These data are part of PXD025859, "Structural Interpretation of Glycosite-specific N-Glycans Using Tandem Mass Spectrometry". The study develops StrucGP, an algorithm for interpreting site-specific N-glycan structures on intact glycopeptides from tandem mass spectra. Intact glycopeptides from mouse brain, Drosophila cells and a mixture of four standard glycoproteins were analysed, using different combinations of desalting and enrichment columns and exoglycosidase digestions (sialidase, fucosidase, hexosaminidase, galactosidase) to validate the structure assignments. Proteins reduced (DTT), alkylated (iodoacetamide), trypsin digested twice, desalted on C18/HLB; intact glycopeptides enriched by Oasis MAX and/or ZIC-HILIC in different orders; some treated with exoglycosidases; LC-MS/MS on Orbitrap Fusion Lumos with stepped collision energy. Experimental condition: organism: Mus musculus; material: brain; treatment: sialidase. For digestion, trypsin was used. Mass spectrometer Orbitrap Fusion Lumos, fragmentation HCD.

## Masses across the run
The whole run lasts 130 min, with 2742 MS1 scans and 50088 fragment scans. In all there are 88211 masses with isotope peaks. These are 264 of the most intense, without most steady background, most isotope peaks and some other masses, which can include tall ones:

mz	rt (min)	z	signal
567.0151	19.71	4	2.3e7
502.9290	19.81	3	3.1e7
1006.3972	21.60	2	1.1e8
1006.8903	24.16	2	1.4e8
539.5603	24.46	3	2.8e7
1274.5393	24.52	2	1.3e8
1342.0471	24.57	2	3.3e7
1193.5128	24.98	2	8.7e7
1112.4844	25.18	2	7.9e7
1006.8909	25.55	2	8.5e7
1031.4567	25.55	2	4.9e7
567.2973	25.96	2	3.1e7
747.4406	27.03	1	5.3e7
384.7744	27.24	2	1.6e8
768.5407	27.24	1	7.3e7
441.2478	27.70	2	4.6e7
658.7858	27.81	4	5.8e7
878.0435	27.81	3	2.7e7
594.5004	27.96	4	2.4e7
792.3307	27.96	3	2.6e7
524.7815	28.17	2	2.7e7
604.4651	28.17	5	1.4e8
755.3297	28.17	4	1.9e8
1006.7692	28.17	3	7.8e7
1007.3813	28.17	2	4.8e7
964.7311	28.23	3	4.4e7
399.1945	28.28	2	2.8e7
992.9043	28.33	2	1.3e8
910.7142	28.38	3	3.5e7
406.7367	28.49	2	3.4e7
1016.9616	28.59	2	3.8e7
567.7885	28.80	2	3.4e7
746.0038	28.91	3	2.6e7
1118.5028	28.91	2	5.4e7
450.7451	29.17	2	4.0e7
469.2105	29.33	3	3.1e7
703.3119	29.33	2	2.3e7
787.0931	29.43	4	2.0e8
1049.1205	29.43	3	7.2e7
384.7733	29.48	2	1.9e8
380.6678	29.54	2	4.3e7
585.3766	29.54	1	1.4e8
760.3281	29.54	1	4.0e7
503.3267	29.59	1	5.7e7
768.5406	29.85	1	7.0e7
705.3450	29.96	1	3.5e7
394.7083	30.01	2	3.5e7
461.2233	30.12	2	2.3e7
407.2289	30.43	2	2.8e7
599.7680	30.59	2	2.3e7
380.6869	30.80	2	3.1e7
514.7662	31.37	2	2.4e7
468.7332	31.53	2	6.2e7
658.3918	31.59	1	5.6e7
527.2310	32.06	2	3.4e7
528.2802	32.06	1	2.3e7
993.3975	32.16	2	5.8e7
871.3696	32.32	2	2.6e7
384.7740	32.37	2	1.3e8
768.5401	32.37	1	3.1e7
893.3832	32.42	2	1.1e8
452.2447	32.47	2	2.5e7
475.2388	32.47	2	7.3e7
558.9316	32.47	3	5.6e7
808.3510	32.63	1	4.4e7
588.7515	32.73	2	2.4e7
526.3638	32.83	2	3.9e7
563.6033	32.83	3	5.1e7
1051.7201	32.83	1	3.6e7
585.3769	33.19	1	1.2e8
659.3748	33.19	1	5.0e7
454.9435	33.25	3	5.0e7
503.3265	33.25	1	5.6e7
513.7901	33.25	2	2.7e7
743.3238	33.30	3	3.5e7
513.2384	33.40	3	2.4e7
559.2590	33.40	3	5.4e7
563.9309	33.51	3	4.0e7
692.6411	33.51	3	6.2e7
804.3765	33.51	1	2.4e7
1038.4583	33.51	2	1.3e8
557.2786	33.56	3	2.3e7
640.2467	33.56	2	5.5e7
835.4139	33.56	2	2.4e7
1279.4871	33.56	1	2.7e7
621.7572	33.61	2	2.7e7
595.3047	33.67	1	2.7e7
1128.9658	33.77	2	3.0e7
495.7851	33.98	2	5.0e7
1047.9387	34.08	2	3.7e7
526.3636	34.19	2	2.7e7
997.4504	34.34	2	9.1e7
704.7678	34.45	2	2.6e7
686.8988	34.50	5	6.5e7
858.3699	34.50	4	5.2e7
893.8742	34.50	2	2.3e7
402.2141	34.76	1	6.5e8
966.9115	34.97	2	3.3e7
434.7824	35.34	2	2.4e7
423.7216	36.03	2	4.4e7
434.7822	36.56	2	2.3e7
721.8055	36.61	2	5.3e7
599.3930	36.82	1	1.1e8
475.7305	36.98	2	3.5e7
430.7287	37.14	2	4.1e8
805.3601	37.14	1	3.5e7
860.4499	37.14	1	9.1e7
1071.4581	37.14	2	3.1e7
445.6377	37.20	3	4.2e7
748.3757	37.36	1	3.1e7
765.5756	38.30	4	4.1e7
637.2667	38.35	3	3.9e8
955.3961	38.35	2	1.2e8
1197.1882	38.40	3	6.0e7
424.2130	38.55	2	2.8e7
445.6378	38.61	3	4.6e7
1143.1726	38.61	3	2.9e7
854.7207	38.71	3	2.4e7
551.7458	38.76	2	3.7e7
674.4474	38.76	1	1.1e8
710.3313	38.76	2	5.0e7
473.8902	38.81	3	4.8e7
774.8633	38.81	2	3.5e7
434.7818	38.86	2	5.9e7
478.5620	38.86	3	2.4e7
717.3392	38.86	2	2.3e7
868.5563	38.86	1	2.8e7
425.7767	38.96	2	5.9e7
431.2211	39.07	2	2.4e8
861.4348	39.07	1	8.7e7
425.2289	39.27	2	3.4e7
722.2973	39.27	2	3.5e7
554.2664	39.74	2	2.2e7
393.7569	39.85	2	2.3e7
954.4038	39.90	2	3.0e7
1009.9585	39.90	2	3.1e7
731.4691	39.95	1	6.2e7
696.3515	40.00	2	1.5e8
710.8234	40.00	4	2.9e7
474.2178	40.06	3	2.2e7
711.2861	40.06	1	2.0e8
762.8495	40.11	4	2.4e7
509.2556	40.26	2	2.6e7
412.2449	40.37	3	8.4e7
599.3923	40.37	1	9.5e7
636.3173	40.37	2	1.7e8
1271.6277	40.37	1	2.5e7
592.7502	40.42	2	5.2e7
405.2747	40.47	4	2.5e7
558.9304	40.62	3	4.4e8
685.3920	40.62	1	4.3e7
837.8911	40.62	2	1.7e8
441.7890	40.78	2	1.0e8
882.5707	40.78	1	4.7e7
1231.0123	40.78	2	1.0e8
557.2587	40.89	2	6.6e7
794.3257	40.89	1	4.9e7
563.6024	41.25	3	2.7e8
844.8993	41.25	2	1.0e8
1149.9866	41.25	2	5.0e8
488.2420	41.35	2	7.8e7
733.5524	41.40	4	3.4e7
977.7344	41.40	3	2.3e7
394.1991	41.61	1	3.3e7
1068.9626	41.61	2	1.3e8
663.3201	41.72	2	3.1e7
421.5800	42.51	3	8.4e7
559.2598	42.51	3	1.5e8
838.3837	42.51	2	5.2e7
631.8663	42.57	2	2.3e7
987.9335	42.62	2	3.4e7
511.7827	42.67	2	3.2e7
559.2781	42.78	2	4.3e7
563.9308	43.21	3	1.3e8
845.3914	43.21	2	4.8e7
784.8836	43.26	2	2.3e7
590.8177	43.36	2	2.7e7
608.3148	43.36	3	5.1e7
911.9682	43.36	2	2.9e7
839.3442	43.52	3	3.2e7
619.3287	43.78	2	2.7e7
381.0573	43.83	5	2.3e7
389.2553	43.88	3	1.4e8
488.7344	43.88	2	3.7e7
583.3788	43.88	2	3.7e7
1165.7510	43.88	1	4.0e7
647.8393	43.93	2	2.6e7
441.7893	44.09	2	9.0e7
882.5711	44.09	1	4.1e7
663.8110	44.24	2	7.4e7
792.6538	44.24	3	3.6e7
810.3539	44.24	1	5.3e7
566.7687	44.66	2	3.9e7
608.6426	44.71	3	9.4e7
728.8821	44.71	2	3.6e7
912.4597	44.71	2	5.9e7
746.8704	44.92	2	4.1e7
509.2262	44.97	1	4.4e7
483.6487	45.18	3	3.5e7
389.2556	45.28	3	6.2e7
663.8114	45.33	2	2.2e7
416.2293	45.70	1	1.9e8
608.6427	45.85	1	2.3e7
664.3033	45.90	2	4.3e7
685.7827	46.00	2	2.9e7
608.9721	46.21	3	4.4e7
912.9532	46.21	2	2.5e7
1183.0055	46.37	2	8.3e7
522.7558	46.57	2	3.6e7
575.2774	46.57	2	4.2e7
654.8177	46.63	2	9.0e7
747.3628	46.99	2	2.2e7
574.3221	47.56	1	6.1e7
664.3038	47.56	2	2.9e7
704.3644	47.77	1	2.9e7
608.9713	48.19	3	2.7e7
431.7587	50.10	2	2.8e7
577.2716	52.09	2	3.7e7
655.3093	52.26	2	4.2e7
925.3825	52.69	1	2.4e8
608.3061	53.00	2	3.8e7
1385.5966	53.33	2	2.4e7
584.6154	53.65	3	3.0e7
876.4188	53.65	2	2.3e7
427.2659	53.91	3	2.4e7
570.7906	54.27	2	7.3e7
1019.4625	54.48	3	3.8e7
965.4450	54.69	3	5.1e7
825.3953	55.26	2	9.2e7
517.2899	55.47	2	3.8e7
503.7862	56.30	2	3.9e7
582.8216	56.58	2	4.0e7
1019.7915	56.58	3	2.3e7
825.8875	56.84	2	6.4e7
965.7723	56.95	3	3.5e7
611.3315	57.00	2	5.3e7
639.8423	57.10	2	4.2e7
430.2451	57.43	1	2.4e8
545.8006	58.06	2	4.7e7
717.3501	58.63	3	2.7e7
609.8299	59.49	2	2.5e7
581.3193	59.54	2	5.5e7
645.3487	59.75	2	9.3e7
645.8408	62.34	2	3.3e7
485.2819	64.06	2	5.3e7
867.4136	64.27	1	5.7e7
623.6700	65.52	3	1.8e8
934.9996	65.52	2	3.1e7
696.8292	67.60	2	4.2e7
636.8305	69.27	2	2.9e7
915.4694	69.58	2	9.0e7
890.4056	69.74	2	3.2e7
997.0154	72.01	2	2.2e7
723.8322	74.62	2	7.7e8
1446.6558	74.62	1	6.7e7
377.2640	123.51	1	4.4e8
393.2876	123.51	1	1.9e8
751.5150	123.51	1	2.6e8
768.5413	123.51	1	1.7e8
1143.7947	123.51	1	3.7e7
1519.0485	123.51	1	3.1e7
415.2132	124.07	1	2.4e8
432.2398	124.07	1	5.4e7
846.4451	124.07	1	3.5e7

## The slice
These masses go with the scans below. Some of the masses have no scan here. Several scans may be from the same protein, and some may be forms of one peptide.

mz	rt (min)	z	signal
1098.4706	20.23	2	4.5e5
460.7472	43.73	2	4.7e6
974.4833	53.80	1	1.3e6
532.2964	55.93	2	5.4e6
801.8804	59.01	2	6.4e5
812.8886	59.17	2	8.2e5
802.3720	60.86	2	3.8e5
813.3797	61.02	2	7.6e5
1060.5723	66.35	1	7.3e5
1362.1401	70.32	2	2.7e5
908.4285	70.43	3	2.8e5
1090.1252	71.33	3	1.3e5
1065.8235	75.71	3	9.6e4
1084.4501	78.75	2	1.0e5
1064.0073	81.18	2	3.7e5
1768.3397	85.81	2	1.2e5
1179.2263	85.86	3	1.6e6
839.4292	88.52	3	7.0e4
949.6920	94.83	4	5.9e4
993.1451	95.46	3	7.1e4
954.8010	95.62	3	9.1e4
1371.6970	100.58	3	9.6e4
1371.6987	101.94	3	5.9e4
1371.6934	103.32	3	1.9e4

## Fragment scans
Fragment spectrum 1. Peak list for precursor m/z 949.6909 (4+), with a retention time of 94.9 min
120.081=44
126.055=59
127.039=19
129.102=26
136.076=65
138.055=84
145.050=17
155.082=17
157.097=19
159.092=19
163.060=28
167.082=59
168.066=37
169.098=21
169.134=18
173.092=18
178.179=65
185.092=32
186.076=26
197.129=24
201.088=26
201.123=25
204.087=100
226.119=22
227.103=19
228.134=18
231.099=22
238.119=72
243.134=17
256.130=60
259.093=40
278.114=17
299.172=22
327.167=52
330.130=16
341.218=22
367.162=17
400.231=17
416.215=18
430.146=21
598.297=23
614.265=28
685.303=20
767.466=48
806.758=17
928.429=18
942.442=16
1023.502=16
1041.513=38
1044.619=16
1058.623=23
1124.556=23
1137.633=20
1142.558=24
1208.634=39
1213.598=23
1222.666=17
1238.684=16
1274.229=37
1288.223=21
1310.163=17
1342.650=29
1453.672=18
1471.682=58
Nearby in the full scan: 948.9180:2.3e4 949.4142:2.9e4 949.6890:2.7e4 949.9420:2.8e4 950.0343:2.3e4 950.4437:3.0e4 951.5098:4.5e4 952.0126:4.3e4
First choice: LGLGIDEDEVTAEEPSAAVPDEIPPLEGDEDASRME 0.60
Fragment matches: b4 341.218, b9 942.442, b10 1041.513, b11 1142.558, b12 1213.598, b13 1342.650, b14 1471.682, b10-H2O 1023.502, b11-H2O 1124.556, b14-H2O 1453.672

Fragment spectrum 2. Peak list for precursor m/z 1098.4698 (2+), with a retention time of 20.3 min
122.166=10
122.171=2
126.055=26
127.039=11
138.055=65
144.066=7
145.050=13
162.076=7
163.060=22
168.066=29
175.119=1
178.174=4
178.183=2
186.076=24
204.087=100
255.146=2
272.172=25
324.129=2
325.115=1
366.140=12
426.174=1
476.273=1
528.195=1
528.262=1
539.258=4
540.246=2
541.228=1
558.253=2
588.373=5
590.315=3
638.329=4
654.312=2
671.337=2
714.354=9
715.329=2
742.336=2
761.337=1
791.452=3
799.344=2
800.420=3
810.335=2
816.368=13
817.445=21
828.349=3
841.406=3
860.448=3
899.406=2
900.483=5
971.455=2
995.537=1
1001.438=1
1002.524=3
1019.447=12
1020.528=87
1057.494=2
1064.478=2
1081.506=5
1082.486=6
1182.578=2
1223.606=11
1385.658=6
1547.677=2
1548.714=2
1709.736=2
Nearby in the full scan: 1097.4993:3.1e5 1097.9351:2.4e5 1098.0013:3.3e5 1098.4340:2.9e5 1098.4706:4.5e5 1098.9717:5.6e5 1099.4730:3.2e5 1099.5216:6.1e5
First choice: NIN(HexNAc2Hex6)DTLK 0.90
Fragment matches: y4 476.273, y5 590.315, b5 558.253, b6 671.337, b5-H2O 540.246, b5-NH3 541.228, b6-NH3 654.312, ox HexNAc fragment 138.055, ox HexNAc fragment 144.066, ox HexNAc-2H2O 168.066, ox HexNAc-H2O 186.076, ox HexNAc 204.087, ox HexHexNAc 366.140, ox Hex2HexNAc 528.195, Y0 817.445, Y1 1020.528, Y2 1223.606, Y3 1385.658, Y4 1547.677, Y5 1709.736

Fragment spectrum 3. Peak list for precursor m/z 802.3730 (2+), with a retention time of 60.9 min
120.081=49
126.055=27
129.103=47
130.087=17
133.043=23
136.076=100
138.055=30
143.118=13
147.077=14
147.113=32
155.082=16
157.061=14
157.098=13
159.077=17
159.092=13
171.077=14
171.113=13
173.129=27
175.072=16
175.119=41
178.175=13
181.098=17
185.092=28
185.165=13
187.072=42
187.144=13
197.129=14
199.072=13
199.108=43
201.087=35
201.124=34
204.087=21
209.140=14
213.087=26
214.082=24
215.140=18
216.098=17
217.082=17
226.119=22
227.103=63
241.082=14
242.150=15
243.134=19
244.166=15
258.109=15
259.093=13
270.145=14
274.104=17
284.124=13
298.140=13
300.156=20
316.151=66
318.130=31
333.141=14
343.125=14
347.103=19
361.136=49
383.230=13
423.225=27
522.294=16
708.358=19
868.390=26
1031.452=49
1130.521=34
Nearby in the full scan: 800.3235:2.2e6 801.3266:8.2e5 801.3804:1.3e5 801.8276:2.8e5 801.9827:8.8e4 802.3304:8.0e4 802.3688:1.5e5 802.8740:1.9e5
First choice: SSGEIVYC(cam)GQ(deam)VFEK 0.98
Fragment matches: y1 147.113, y3 423.225, y4 522.294, y6 708.358, y7 868.390, y8 1031.452, y9 1130.521, b2 175.072, b4 361.136, y1-H2O 129.103, y1-NH3 130.087, b2-H2O 157.061, b3-H2O 214.082, b4-H2O 343.125, a2 147.077, a4 333.141, SGE internal 274.104, GEI internal 300.156, C(cam)GQ(deam) internal 347.103, Imm-F 120.081, Imm-C(cam) 133.043, Imm-Y 136.076

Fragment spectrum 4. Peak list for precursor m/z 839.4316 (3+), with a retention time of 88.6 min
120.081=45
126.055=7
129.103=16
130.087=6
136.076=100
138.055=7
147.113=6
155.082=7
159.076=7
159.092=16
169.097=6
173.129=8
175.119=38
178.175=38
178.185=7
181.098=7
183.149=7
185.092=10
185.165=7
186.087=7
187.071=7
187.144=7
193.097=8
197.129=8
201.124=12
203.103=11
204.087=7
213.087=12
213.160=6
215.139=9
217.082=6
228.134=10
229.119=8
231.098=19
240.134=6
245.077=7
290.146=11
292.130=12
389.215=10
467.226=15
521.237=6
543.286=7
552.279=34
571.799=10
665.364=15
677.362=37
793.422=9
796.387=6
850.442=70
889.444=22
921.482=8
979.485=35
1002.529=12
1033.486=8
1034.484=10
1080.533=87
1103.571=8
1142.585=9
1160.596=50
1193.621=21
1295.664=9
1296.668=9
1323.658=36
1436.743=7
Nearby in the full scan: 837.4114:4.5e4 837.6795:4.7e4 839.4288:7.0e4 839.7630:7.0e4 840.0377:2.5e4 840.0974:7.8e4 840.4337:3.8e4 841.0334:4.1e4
First choice: DITHPIPDLTGYITEGQIYVDR 0.99
Fragment matches: y1 175.119, y2 290.146, y3 389.215, y4 552.279, y5 665.364, y6 793.422, y7 850.442, y8 979.485, y9 1080.533, y10 1193.621, b2 229.119, b4 467.226, b6 677.362, b8 889.444, b9 1002.529, b10 1103.571, b11 1160.596, b12 1323.658, b13 1436.743, b10-H2O^2 543.286, b11-H2O 1142.585, b11-H2O^2 571.799, a2 201.124, a12 1295.664, TG internal 159.076, PD-CO internal 185.092, GQ internal 186.087, EG internal 187.071, IT-CO internal 187.144, IT-H2O internal 197.129, TE-CO internal 203.103, PD internal 213.087, IT internal 215.139, TE internal 231.098, Imm-Y 136.076, a12 13C 1296.668

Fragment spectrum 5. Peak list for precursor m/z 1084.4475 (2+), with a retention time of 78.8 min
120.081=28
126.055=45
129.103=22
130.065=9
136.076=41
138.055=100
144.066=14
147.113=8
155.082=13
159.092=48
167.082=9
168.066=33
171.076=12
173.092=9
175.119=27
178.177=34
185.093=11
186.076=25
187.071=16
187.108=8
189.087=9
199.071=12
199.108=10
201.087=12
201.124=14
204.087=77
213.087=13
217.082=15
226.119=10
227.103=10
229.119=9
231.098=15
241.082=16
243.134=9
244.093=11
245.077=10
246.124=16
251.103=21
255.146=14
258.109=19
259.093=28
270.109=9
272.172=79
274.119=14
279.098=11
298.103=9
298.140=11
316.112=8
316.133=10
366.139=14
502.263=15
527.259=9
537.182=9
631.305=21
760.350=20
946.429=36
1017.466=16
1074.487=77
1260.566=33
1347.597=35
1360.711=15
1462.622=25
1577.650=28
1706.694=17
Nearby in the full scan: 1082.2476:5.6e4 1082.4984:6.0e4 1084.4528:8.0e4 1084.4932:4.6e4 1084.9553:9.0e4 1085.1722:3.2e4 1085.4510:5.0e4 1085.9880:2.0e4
First choice: TSSWEDDSWGAWEETEPR 0.99
Fragment matches: y1 175.119, y2 272.172, y4 502.263, y5 631.305, y6 760.350, y7 946.429, y8 1017.466, y9 1074.487, y10 1260.566, y11 1347.597, y12 1462.622, y13 1577.650, y14 1706.694, b2 189.087, y2-NH3 255.146, b2-H2O 171.076, b3-H2O 258.109, Imm-W 159.092

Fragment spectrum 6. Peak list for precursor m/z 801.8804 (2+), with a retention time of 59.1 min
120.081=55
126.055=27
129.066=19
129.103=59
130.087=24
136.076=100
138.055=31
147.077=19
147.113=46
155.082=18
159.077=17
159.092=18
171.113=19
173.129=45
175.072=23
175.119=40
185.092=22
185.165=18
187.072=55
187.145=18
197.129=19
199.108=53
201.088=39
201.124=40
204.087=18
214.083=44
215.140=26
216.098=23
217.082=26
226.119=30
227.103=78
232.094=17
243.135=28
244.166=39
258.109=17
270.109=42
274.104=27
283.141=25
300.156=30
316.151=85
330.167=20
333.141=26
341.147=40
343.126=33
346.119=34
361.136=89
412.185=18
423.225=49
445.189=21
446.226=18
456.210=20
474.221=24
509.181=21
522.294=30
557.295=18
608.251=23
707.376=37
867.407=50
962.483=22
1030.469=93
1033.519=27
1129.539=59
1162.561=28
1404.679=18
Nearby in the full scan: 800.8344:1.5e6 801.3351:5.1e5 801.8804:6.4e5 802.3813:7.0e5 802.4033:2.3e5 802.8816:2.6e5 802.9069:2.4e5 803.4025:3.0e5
Compared with scan 3, this peptide measures about 0.99 Da lighter. Shared peaks include that scan's b2, b4, y1, y3 and y4. Moved by the same mass: that scan's y6 to 707.376, y7 to 867.407, y8 to 1030.469, y9 to 1129.539.
First choice: SSGEIVYC(cam)GQVFEK 0.99
Fragment matches: y1 147.113, y3 423.225, y4 522.294, y6 707.376, y7 867.407, y8 1030.469, y9 1129.539, b2 175.072, b3 232.094, b4 361.136, b5 474.221, y1-H2O 129.103, y1-NH3 130.087, b3-H2O 214.083, b4-H2O 343.126, b5-H2O 456.210, a2 147.077, a4 333.141, a5 446.226, SGE internal 274.104, GEI internal 300.156, C(cam)GQ internal 346.119, C(cam)GQV internal 445.189, YC(cam)GQ internal 509.181, Imm-F 120.081, Imm-Y 136.076

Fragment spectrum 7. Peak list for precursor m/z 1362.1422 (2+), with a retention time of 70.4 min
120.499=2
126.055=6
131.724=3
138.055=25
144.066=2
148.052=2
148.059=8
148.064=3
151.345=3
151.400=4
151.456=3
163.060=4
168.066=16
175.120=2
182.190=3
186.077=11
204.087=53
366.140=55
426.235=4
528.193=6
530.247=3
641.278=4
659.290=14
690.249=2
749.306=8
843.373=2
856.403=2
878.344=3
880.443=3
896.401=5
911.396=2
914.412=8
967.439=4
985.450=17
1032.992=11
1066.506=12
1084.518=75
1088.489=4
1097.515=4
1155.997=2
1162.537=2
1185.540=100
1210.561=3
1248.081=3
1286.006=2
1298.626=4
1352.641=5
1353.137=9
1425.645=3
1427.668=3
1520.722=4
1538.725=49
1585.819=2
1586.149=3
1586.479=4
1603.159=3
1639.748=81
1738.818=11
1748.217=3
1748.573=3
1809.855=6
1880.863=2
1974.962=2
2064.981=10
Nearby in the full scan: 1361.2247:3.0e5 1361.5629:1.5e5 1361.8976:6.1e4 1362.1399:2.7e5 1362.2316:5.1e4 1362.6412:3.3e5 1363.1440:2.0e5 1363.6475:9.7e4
First choice: EVTAEEPSAAVPDEIPPLEGDEDASR 0.99
Fragment matches: y1 175.120, y7 749.306, y8 878.344, y10 1088.489, y11 1185.540, y12 1298.626, y13 1427.668, y15 1639.748, y16 1738.818, y17 1809.855, y20 2064.981, y20^2 1032.992, y21^2 1097.515, y24^2 1248.081, b5 530.247, b6 659.290, b8 843.373, b9 914.412, b10 985.450, b11 1084.518, b14 1425.645, b15 1538.725, b19 1974.962, b6-H2O 641.278, b9-H2O 896.401, b10-H2O 967.439, b11-H2O 1066.506, b15-H2O 1520.722, precursor-H2O^2 1353.137, PSAAV internal 426.235

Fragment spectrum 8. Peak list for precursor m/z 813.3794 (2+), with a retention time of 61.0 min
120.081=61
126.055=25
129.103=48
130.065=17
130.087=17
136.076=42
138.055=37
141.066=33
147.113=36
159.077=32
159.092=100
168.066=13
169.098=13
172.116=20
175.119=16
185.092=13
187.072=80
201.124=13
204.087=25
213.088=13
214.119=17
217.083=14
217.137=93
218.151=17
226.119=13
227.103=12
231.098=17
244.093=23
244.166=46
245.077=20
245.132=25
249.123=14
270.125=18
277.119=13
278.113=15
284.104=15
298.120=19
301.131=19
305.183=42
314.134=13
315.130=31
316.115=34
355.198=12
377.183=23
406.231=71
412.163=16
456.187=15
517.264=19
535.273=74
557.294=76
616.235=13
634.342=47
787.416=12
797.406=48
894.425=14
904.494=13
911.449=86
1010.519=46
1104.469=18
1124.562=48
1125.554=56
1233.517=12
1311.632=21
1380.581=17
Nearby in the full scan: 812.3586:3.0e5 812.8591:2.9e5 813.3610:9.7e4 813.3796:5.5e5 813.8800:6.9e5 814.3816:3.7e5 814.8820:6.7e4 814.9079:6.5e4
First choice: ADQWN(deam)VNYVETSAK 0.65; else ADQ(deam)WNVNYVETSAK 0.30
Fragment matches, assuming the first: y1 147.113, y2 218.151, y3 305.183, y4 406.231, y5 535.273, y6 634.342, y7 797.406, y8 911.449, y9 1010.519, y10 1125.554, y11 1311.632, b2 187.072, b3 315.130, b5 616.235, y1-H2O 129.103, y1-NH3 130.087, y2-NH3 201.124, y5-H2O 517.264, y8-NH3 894.425, a2 159.077, ET-H2O internal 213.088, VN internal 214.119, ET internal 231.098, DQ internal 244.093, NY internal 278.113, VNY internal 377.183, Imm-Y 136.076, Imm-W 159.092

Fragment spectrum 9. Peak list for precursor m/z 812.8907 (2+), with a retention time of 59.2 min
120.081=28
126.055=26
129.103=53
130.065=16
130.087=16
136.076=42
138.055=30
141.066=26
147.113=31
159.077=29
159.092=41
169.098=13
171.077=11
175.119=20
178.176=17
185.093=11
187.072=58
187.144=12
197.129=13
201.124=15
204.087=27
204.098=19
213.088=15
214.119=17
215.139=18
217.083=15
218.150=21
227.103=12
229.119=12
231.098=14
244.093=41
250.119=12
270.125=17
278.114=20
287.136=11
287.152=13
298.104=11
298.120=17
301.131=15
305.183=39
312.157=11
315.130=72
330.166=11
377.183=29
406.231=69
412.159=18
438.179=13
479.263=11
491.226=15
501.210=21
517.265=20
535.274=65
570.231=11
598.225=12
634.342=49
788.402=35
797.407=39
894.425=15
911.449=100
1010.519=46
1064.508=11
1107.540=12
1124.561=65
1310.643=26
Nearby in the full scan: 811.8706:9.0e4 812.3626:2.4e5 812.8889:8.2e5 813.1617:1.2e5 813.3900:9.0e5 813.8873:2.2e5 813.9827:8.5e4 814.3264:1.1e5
First choice: ADQWNVNYVETSAK 0.99
Fragment matches: y1 147.113, y2 218.150, y3 305.183, y4 406.231, y5 535.274, y6 634.342, y7 797.407, y8 911.449, y9 1010.519, y10 1124.561, y11 1310.643, b2 187.072, b3 315.130, b4 501.210, y1-H2O 129.103, y1-NH3 130.087, y2-NH3 201.124, y5-H2O 517.265, y8-NH3 894.425, y10-NH3 1107.540, b3-NH3 298.104, b5-NH3 598.225, a2 159.077, a3 287.136, ET-H2O internal 213.088, NV internal 214.119, VE internal 229.119, ET internal 231.098, DQ internal 244.093, NY-CO internal 250.119, NY internal 278.114, WN internal 301.131, VET-H2O internal 312.157, VET internal 330.166, VNY internal 377.183, NVNY internal 491.226, Imm-Y 136.076, Imm-W 159.092

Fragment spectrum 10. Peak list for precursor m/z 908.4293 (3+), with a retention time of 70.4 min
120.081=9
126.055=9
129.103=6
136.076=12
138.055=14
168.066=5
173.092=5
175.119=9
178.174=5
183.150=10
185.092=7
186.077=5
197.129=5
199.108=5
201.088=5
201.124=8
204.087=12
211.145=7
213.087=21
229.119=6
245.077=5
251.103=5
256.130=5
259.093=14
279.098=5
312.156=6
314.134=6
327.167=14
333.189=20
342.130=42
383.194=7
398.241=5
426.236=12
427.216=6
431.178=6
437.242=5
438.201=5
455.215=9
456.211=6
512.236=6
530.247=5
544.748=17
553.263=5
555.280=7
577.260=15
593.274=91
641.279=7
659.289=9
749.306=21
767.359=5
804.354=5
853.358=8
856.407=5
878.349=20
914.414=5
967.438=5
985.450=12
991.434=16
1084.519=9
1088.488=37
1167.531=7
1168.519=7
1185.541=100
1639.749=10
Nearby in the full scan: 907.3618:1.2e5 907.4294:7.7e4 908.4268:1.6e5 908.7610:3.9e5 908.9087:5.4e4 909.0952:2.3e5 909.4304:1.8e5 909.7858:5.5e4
The same neutral mass as scan 7, in a different charge state and at about the same time. Shared peaks include scan 7's b10, b11, y1, y7, y8, y10, y11 and y15.
First choice: EVTAEEPSAAVPDEIPPLEGDEDASR 0.99
Fragment matches: y1 175.119, y3 333.189, y5 577.260, y7 749.306, y8 878.349, y9 991.434, y10 1088.488, y10^2 544.748, y11 1185.541, y11^2 593.274, y15 1639.749, b2 229.119, b5 530.247, b6 659.289, b9 914.414, b10 985.450, b11 1084.519, y11-H2O 1167.531, y11-NH3 1168.519, b3-H2O 312.156, b4-H2O 383.194, b5-H2O 512.236, b6-H2O 641.279, b10-H2O 967.438, a2 201.124, TA internal 173.092, IP-CO internal 183.150, PS internal 185.092, VP internal 197.129, AE internal 201.088, IP internal 211.145, PD internal 213.087, DE internal 245.077, PSA internal 256.130, EE internal 259.093, EPS internal 314.134, PSAA internal 327.167, PDE internal 342.130, PSAAV internal 426.236, TAEE internal 431.178, EIPP internal 437.242, PDEI internal 455.215

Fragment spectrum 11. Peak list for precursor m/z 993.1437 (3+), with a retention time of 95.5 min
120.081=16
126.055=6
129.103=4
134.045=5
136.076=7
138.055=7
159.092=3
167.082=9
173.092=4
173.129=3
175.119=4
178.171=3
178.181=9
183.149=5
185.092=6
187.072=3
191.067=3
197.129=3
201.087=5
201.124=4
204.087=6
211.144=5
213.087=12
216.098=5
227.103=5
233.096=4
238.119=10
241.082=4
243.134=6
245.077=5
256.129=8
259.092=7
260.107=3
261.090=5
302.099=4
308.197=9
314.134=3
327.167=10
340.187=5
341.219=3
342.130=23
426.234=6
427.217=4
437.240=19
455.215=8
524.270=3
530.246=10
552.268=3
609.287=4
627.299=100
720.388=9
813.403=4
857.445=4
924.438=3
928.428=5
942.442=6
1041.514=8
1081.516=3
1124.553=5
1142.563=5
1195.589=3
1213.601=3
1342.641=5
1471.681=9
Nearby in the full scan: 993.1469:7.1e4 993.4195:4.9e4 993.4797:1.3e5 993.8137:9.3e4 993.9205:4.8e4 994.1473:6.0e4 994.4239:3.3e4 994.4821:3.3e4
First choice: LGLGIDEDEVTAEEPSAAVPDEIPPLEGD 0.90
Fragment matches: y1 134.045, y2 191.067, y5 530.246, y6 627.299, y10 1081.516, b4 341.219, b8 813.403, b9 942.442, b10 1041.514, b11 1142.563, b12 1213.601, b13 1342.641, b14 1471.681, y3-H2O 302.099, y6-H2O 609.287, b9-H2O 924.438, b11-H2O 1124.553, b12-H2O 1195.589, PSA-H2O internal 238.119, PSA internal 256.129, IPP internal 308.197, EPS internal 314.134, PSAA internal 327.167, EIP internal 340.187, PDE internal 342.130, PSAAV internal 426.234, EIPP internal 437.240, PDEI internal 455.215, PDEIP internal 552.268

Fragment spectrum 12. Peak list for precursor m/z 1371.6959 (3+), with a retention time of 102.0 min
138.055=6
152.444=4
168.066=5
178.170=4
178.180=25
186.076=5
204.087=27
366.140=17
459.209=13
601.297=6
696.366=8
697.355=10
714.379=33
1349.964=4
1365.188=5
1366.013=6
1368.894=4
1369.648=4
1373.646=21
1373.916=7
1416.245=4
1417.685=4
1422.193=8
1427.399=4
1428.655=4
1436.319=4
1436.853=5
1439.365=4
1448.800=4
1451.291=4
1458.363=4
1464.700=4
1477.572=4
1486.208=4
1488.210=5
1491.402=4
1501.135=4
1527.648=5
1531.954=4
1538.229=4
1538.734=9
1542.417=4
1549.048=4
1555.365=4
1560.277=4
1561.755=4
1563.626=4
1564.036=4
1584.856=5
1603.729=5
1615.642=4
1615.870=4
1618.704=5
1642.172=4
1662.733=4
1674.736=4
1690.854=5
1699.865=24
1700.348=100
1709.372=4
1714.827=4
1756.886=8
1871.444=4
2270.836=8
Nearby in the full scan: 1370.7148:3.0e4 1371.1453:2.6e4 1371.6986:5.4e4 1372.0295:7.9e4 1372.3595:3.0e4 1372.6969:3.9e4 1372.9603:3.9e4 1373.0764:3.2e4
First choice: NGSITQIPILTMPN(deam)DDITHPIPDLTGYITEGQ(deam)IYVDR 0.30
Fragment matches: y26^2 1488.210, y27^2 1538.734, y30^2 1700.348, y31^2 1756.886, y33^2 1871.444, b6 601.297, b7 714.379, b7-H2O 696.366, b7-NH3 697.355, precursor-NH3^3 1366.013

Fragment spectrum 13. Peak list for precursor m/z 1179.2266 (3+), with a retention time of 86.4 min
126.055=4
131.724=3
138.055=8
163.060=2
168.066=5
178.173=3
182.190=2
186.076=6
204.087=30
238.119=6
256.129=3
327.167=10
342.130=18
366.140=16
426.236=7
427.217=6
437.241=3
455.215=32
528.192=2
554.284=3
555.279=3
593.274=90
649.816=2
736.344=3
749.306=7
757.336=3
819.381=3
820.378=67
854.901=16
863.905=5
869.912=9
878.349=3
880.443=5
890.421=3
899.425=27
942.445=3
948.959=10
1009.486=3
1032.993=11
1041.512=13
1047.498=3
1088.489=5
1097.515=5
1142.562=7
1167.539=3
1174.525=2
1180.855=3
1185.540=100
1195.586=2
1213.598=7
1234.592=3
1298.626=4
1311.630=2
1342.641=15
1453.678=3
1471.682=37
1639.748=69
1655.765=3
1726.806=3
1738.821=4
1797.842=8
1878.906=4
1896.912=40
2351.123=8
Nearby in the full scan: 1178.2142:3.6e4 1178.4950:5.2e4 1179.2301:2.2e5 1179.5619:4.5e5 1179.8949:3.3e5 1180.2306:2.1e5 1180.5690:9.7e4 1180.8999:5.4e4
Against scan 11, this peptide measures about 558.25 Da heavier. Shared peaks include that scan's b9, b10, b11, b12, b13 and b14. Shifted by that mass: that scan's y2 to 749.306 (y7 here), y5 to 1088.489 (y10 here), y6 to 1185.540 (y11 here), y10 to 1639.748 (y15 here).
First choice: LGLGIDEDEVTAEEPSAAVPDEIPPLEGDEDASR 0.90
Fragment matches: y7 749.306, y8 878.349, y10 1088.489, y11 1185.540, y11^2 593.274, y12 1298.626, y12^2 649.816, y15 1639.748, y15^2 820.378, y16 1738.821, y16^2 869.912, y20^2 1032.993, y21^2 1097.515, b9 942.445, b10 1041.512, b11 1142.562, b12 1213.598, b13 1342.641, b14 1471.682, b16 1655.765, b17 1726.806, b18 1797.842, b19 1896.912, b23 2351.123, y11-H2O 1167.539, b12-H2O 1195.586, b14-H2O 1453.678, b19-H2O 1878.906, PSA-H2O internal 238.119, PSA internal 256.129, PSAA internal 327.167, PDE internal 342.130, PSAAV internal 426.236, EIPP internal 437.241, PDEI internal 455.215

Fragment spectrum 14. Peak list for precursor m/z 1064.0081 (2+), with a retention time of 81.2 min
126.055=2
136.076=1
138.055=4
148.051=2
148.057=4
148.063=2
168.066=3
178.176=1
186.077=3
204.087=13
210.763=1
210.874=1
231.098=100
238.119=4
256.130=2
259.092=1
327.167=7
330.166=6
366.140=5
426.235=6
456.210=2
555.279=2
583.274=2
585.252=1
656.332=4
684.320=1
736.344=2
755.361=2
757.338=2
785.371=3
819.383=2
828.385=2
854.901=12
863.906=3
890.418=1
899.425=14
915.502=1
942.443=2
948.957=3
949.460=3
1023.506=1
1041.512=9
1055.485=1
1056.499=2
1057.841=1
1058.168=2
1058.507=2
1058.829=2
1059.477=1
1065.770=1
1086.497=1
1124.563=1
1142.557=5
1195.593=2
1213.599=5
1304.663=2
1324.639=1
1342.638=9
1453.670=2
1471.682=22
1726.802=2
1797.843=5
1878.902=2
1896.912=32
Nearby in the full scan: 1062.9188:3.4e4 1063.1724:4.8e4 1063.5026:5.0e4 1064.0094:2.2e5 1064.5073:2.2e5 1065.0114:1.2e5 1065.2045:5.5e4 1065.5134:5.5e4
Relative to scan 11, the neutral mass is about 850.41 Da lighter. Recurring here: that scan's b9, b10, b11, b12, b13 and b14.
First choice: LGLGIDEDEVTAEEPSAAVPD 0.90
Fragment matches: y2 231.098, y3 330.166, y7 656.332, y8 785.371, y11 1086.497, b9 942.443, b10 1041.512, b11 1142.557, b12 1213.599, b13 1342.638, b14 1471.682, b17 1726.802, b18 1797.843, b19 1896.912, b10-H2O 1023.506, b12-H2O 1195.593, b13-H2O 1324.639, b14-H2O 1453.670, b19-H2O 1878.902, precursor-NH3^2 1055.485, PSA-H2O internal 238.119, PSA internal 256.130, EE internal 259.092, PSAA internal 327.167, PSAAV internal 426.235

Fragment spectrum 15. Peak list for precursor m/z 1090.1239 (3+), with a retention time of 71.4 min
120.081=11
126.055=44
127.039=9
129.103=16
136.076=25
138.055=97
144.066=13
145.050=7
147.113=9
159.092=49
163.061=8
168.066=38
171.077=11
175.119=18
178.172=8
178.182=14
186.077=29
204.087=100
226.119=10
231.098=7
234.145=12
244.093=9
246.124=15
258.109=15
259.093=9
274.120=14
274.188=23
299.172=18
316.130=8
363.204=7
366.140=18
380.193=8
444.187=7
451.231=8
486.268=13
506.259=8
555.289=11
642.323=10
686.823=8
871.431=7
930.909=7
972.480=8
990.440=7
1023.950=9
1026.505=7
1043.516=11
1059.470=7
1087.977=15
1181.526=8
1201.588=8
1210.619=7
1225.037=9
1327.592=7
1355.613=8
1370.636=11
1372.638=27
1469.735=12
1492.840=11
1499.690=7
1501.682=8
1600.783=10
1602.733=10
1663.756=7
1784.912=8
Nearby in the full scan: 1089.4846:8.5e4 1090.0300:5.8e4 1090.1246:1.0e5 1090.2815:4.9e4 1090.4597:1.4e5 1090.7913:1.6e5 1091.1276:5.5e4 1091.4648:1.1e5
First choice: TSSWEDDSWGAWEETEPREPEEEGNTSK 0.90
Fragment matches: y1 147.113, y2 234.145, y5 506.259, y9 990.440, y12 1372.638, y12^2 686.823, y13 1501.682, y14 1602.733, y16^2 930.909, y17^2 1023.950, y18^2 1059.470, y19^2 1087.977, y1-H2O 129.103, y12-NH3 1355.613, b2-H2O 171.077, b3-H2O 258.109, b4-H2O 444.187

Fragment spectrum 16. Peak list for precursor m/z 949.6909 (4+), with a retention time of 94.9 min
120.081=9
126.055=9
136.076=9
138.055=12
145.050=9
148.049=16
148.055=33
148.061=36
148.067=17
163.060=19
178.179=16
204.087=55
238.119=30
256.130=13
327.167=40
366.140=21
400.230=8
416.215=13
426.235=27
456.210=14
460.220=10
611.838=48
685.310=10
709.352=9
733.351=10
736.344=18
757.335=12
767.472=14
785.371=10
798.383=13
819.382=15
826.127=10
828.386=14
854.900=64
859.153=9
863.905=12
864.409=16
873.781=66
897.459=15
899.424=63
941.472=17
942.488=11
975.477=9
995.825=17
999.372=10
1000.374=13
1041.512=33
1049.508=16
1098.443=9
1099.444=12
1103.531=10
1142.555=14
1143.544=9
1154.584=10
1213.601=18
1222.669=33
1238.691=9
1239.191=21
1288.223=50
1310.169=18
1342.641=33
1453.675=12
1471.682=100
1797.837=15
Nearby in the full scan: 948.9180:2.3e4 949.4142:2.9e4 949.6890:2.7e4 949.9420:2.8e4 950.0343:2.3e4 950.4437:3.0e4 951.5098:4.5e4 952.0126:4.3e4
Compared with scan 13, this peptide measures about 260.08 Da heavier. Recurring here: scan 13's b10, b11, b12, b13, b14 and b18.
First choice: LGLGIDEDEVTAEEPSAAVPDEIPPLEGDEDASRME 0.60
Fragment matches: y1 148.061, b10 1041.512, b11 1142.555, b12 1213.601, b13 1342.641, b14 1471.682, b18 1797.837, b14-H2O 1453.675

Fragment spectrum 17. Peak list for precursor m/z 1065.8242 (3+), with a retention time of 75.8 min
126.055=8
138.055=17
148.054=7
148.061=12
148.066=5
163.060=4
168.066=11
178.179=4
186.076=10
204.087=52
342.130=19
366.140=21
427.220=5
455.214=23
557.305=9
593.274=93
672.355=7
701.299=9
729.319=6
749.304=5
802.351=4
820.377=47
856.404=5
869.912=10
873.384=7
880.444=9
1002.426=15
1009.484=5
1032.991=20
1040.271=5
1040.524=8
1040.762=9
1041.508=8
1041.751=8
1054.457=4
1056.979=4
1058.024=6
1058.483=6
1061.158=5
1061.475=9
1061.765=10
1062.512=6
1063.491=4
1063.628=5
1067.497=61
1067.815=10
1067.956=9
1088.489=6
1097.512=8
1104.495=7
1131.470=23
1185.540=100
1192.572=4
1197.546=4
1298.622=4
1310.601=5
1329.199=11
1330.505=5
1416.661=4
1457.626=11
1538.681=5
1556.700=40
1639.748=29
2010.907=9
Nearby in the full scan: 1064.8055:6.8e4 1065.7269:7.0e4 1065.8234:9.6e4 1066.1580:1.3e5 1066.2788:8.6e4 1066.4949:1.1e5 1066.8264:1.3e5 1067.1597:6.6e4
Against scan 13, the neutral mass is about 340.21 Da lighter. Shared peaks include that scan's y11, y11^2, y12, y15, y15^2, y16^2, y20^2 and y21^2. Shifted by that mass: scan 13's b10 to 701.299 (b6 here), b11 to 802.351 (b7 here), b12 to 873.384 (b8 here), b13 to 1002.426 (b9 here), b14 to 1131.470 (b10 here).
First choice: IDEDEVTAEEPSAAVPDEIPPLEGDEDASR 0.90
Fragment matches: y7 749.304, y10 1088.489, y11 1185.540, y11^2 593.274, y12 1298.622, y15 1639.748, y15^2 820.377, y16^2 869.912, y20^2 1032.991, y21^2 1097.512, y23^2 1197.546, b6 701.299, b7 802.351, b8 873.384, b9 1002.426, b10 1131.470, b14 1457.626, b15 1556.700, b19 2010.907, b15-H2O 1538.681, PDE internal 342.130, PDEI internal 455.214

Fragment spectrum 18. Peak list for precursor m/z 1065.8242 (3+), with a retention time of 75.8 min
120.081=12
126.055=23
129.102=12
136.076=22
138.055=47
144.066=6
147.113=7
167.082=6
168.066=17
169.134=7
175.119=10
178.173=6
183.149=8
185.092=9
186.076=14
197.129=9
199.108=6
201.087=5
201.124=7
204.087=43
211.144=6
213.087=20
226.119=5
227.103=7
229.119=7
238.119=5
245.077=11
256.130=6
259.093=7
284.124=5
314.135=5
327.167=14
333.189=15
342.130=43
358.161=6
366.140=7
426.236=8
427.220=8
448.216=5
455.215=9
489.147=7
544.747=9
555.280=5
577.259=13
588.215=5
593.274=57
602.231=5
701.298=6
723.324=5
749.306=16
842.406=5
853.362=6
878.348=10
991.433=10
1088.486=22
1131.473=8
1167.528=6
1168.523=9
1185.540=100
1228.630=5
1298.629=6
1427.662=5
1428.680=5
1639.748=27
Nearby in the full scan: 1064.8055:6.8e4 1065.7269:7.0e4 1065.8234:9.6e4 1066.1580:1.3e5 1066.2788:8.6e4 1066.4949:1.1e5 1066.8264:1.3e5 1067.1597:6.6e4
Same precursor as scan 17 and at about the same time. The peaks in common include that scan's b6, b10, y7, y10, y11, y11^2, y12 and y15.
First choice: IDEDEVTAEEPSAAVPDEIPPLEGDEDASR 0.99
Fragment matches: y1 175.119, y3 333.189, y4 448.216, y5 577.259, y7 749.306, y8 878.348, y9 991.433, y10 1088.486, y10^2 544.747, y11 1185.540, y11^2 593.274, y12 1298.629, y13 1427.662, y15 1639.748, b2 229.119, b3 358.161, b5 602.231, b6 701.298, b10 1131.473, y11-H2O 1167.528, y11-NH3 1168.523, a2 201.124, PS-H2O internal 167.082, VP-CO internal 169.134, IP-CO internal 183.149, PS internal 185.092, VP internal 197.129, EP-CO internal 199.108, AE internal 201.087, IP internal 211.144, PD internal 213.087, EP internal 227.103, PSA-H2O internal 238.119, DE internal 245.077, PSA internal 256.130, EE internal 259.093, EPS internal 314.135, PSAA internal 327.167, PDE internal 342.130, PSAAV internal 426.236, PDEI internal 455.215, DEDE internal 489.147

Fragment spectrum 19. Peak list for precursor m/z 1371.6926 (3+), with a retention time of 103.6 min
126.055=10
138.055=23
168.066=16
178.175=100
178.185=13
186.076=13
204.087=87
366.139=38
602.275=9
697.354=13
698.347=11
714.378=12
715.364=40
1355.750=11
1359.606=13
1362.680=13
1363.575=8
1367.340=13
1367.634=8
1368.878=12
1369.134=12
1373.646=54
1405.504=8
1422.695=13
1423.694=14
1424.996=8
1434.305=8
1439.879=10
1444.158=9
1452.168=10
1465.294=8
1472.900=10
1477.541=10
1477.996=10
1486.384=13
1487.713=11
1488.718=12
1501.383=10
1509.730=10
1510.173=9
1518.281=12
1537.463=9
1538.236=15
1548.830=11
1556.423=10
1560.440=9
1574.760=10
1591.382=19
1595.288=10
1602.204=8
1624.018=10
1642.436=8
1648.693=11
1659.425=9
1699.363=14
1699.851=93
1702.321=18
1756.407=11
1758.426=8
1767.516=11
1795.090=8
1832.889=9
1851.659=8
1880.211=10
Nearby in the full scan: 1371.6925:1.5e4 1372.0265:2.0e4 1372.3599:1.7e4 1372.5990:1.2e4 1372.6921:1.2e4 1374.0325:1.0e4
First choice: N(deam)GSITQIPILTMPNDDITHPIPDLTGYITEGQIYVDR(cit) 0.35; else NGSITQ(deam)IPILTMPNDDITHPIPDLTGYITEGQIYVDR(cit) 0.05
Fragment matches, assuming the first: y26^2 1487.713, y27^2 1538.236, y30^2 1699.851, y31^2 1756.407, b6 602.275, b7 715.364, b7-H2O 697.354

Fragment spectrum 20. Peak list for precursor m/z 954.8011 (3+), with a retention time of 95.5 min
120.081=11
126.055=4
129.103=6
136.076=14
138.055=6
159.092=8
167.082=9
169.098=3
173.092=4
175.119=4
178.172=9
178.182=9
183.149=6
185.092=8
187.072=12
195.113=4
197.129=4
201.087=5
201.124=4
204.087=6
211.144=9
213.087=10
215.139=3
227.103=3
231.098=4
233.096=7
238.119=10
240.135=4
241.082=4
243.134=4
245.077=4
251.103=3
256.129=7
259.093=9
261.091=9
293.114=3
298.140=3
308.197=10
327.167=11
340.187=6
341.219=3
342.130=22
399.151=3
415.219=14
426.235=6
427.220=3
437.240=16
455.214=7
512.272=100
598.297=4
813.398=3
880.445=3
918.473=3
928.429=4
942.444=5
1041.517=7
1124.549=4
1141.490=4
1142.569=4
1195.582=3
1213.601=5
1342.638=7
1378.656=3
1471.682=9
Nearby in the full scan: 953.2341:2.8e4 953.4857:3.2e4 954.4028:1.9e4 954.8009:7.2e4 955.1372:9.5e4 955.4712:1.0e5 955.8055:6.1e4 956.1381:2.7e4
Relative to scan 11, this peptide measures about 115.03 Da lighter. The peaks in common include that scan's b4, b8, b9, b10, b11, b12, b13 and b14. Shifted by that mass: scan 11's y5 to 415.219 (y4 here), y6 to 512.272 (y5 here).
First choice: LGLGIDEDEVTAEEPSAAVPDEIPPLEG 0.90
Fragment matches: y4 415.219, y5 512.272, b4 341.219, b8 813.398, b9 942.444, b10 1041.517, b11 1142.569, b12 1213.601, b13 1342.638, b14 1471.682, y2-H2O 187.072, b11-H2O 1124.549, b12-H2O 1195.582, PSA-H2O internal 238.119, PSA internal 256.129, IPP internal 308.197, PSAA internal 327.167, EIP internal 340.187, PDE internal 342.130, PSAAV internal 426.235, EIPP internal 437.240, PDEI internal 455.214

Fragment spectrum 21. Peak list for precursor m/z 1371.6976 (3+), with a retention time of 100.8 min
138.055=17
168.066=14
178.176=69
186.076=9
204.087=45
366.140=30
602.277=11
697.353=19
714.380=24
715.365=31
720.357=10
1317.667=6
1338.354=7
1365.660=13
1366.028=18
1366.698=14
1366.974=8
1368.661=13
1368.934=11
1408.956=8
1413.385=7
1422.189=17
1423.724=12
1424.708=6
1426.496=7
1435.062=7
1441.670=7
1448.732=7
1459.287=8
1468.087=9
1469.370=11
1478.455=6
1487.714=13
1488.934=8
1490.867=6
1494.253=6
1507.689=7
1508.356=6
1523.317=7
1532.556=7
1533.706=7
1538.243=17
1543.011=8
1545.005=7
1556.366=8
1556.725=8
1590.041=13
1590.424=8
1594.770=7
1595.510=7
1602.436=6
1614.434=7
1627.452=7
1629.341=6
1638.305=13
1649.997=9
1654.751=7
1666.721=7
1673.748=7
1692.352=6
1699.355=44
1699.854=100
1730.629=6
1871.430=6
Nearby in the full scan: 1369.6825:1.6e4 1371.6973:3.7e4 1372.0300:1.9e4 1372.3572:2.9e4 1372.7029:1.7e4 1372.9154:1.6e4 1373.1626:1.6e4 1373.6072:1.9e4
First choice: NGSITQ(deam)IPILTMPNDDITHPIPDLTGYITEGQ(deam)IYVDR 0.15; else NGSITQ(deam)IPILTMPN(deam)DDITHPIPDLTGYITEGQIYVDR 0.10; else NGSITQIPILTMPN(deam)DDITHPIPDLTGYITEGQIYVDR picked at isotope +1 0.10; else N(deam)GSITQIPILTMPNDDITHPIPDLTGYITEGQIYVDR(cit) 0.05
Fragment matches, assuming the first: y25^2 1422.189, y26^2 1487.714, y27^2 1538.243, y28^2 1594.770, y30^2 1699.854, y33^2 1871.430, b6 602.277, b7 715.365, b7-H2O 697.353, precursor-H2O^3 1365.660, precursor-NH3^3 1366.028

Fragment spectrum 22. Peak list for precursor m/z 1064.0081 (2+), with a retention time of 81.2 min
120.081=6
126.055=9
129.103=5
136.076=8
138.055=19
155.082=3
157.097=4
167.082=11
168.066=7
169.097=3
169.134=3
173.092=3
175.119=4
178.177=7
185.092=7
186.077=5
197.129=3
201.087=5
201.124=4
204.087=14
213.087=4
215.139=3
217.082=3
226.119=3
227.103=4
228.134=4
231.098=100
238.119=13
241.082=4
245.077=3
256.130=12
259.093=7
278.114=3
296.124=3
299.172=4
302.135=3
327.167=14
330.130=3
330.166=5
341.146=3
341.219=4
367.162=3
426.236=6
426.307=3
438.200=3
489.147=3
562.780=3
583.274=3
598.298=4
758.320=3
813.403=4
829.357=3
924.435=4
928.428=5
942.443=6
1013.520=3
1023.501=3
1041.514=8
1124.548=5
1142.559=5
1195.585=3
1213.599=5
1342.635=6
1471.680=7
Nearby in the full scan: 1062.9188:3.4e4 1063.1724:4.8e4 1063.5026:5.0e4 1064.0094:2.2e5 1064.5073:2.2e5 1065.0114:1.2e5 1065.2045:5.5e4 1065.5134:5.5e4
The same precursor as scan 14 and at about the same time. The peaks in common include that scan's b9, b10, b11, b12, b13, b14, y2 and y3.
First choice: LGLGIDEDEVTAEEPSAAVPD 0.99
Fragment matches: y2 231.098, y3 330.166, b4 341.219, b8 813.403, b9 942.443, b10 1041.514, b11 1142.559, b12 1213.599, b13 1342.635, b14 1471.680, y2-H2O 213.087, b9-H2O 924.435, b10-H2O 1023.501, b11-H2O 1124.548, b12-H2O 1195.585, a10 1013.520, GLG internal 228.134, PSA-H2O internal 238.119, PSA internal 256.130, TAE internal 302.135, PSAA internal 327.167, AEE internal 330.130, PSAAV internal 426.236, DEDE internal 489.147

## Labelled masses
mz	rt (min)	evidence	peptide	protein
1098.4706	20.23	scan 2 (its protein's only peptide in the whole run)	NIN(HexNAc2Hex6)DTLK	ST3GAL1 (rests on one peptide)
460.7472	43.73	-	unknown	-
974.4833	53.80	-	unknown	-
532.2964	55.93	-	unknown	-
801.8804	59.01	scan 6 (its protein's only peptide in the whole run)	SSGEIVYC(cam)GQVFEK	Rpl18a (rests on one peptide)
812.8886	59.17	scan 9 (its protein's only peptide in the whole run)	ADQWNVNYVETSAK	Rala (rests on one peptide)
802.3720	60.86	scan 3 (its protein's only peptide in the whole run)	SSGEIVYC(cam)GQ(deam)VFEK	Rpl18a (rests on one peptide)
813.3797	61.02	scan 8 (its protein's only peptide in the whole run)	ADQWN(deam)VNYVETSAK (site uncertain)	Rala (rests on one peptide)
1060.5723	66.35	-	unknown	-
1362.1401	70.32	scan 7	EVTAEEPSAAVPDEIPPLEGDEDASR	Hsp90ab1
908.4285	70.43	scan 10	EVTAEEPSAAVPDEIPPLEGDEDASR	Hsp90ab1
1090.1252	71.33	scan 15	TSSWEDDSWGAWEETEPREPEEEGNTSK	Rab3gap2
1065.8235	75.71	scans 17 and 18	IDEDEVTAEEPSAAVPDEIPPLEGDEDASR	Hsp90ab1
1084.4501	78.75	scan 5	TSSWEDDSWGAWEETEPR	Rab3gap2
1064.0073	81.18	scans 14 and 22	LGLGIDEDEVTAEEPSAAVPD	Hsp90ab1
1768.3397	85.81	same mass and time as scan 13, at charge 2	LGLGIDEDEVTAEEPSAAVPDEIPPLEGDEDASR	Hsp90ab1
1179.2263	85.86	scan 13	LGLGIDEDEVTAEEPSAAVPDEIPPLEGDEDASR	Hsp90ab1
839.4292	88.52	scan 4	DITHPIPDLTGYITEGQIYVDR	Atp6v1b2 (or a close relative)
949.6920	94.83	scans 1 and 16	LGLGIDEDEVTAEEPSAAVPDEIPPLEGDEDASRME (uncertain)	Hsp90ab1, if the peptide is right
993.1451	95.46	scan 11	LGLGIDEDEVTAEEPSAAVPDEIPPLEGD	Hsp90ab1
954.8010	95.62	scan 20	LGLGIDEDEVTAEEPSAAVPDEIPPLEG	Hsp90ab1
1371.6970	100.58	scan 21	NGSITQ(deam)IPILTMPNDDITHPIPDLTGYITEGQ(deam)IYVDR (only a guess)	Atp6v1b2 (or a close relative), if the peptide is right
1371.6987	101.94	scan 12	NGSITQIPILTMPN(deam)DDITHPIPDLTGYITEGQ(deam)IYVDR (only a guess)	Atp6v1b2 (or a close relative), if the peptide is right
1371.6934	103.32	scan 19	N(deam)GSITQIPILTMPNDDITHPIPDLTGYITEGQIYVDR(cit) (only a guess)	Atp6v1b2 (or a close relative), if the peptide is right

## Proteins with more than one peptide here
- Scans 5 and 15: 2 peptides of Rab3 GTPase-activating protein non-catalytic subunit (Rab3gap2, Q8BMG7). These scans cover residues 40-67 of its 1366 residues.
- Scans 7, 10, 11, 13, 14, 17, 18, 20 and 22: 6 peptides of Heat shock protein HSP 90-beta (Hsp90ab1, P11499). These scans cover residues 686-719 of its 724 residues. Scans 1 and 16 may belong here too.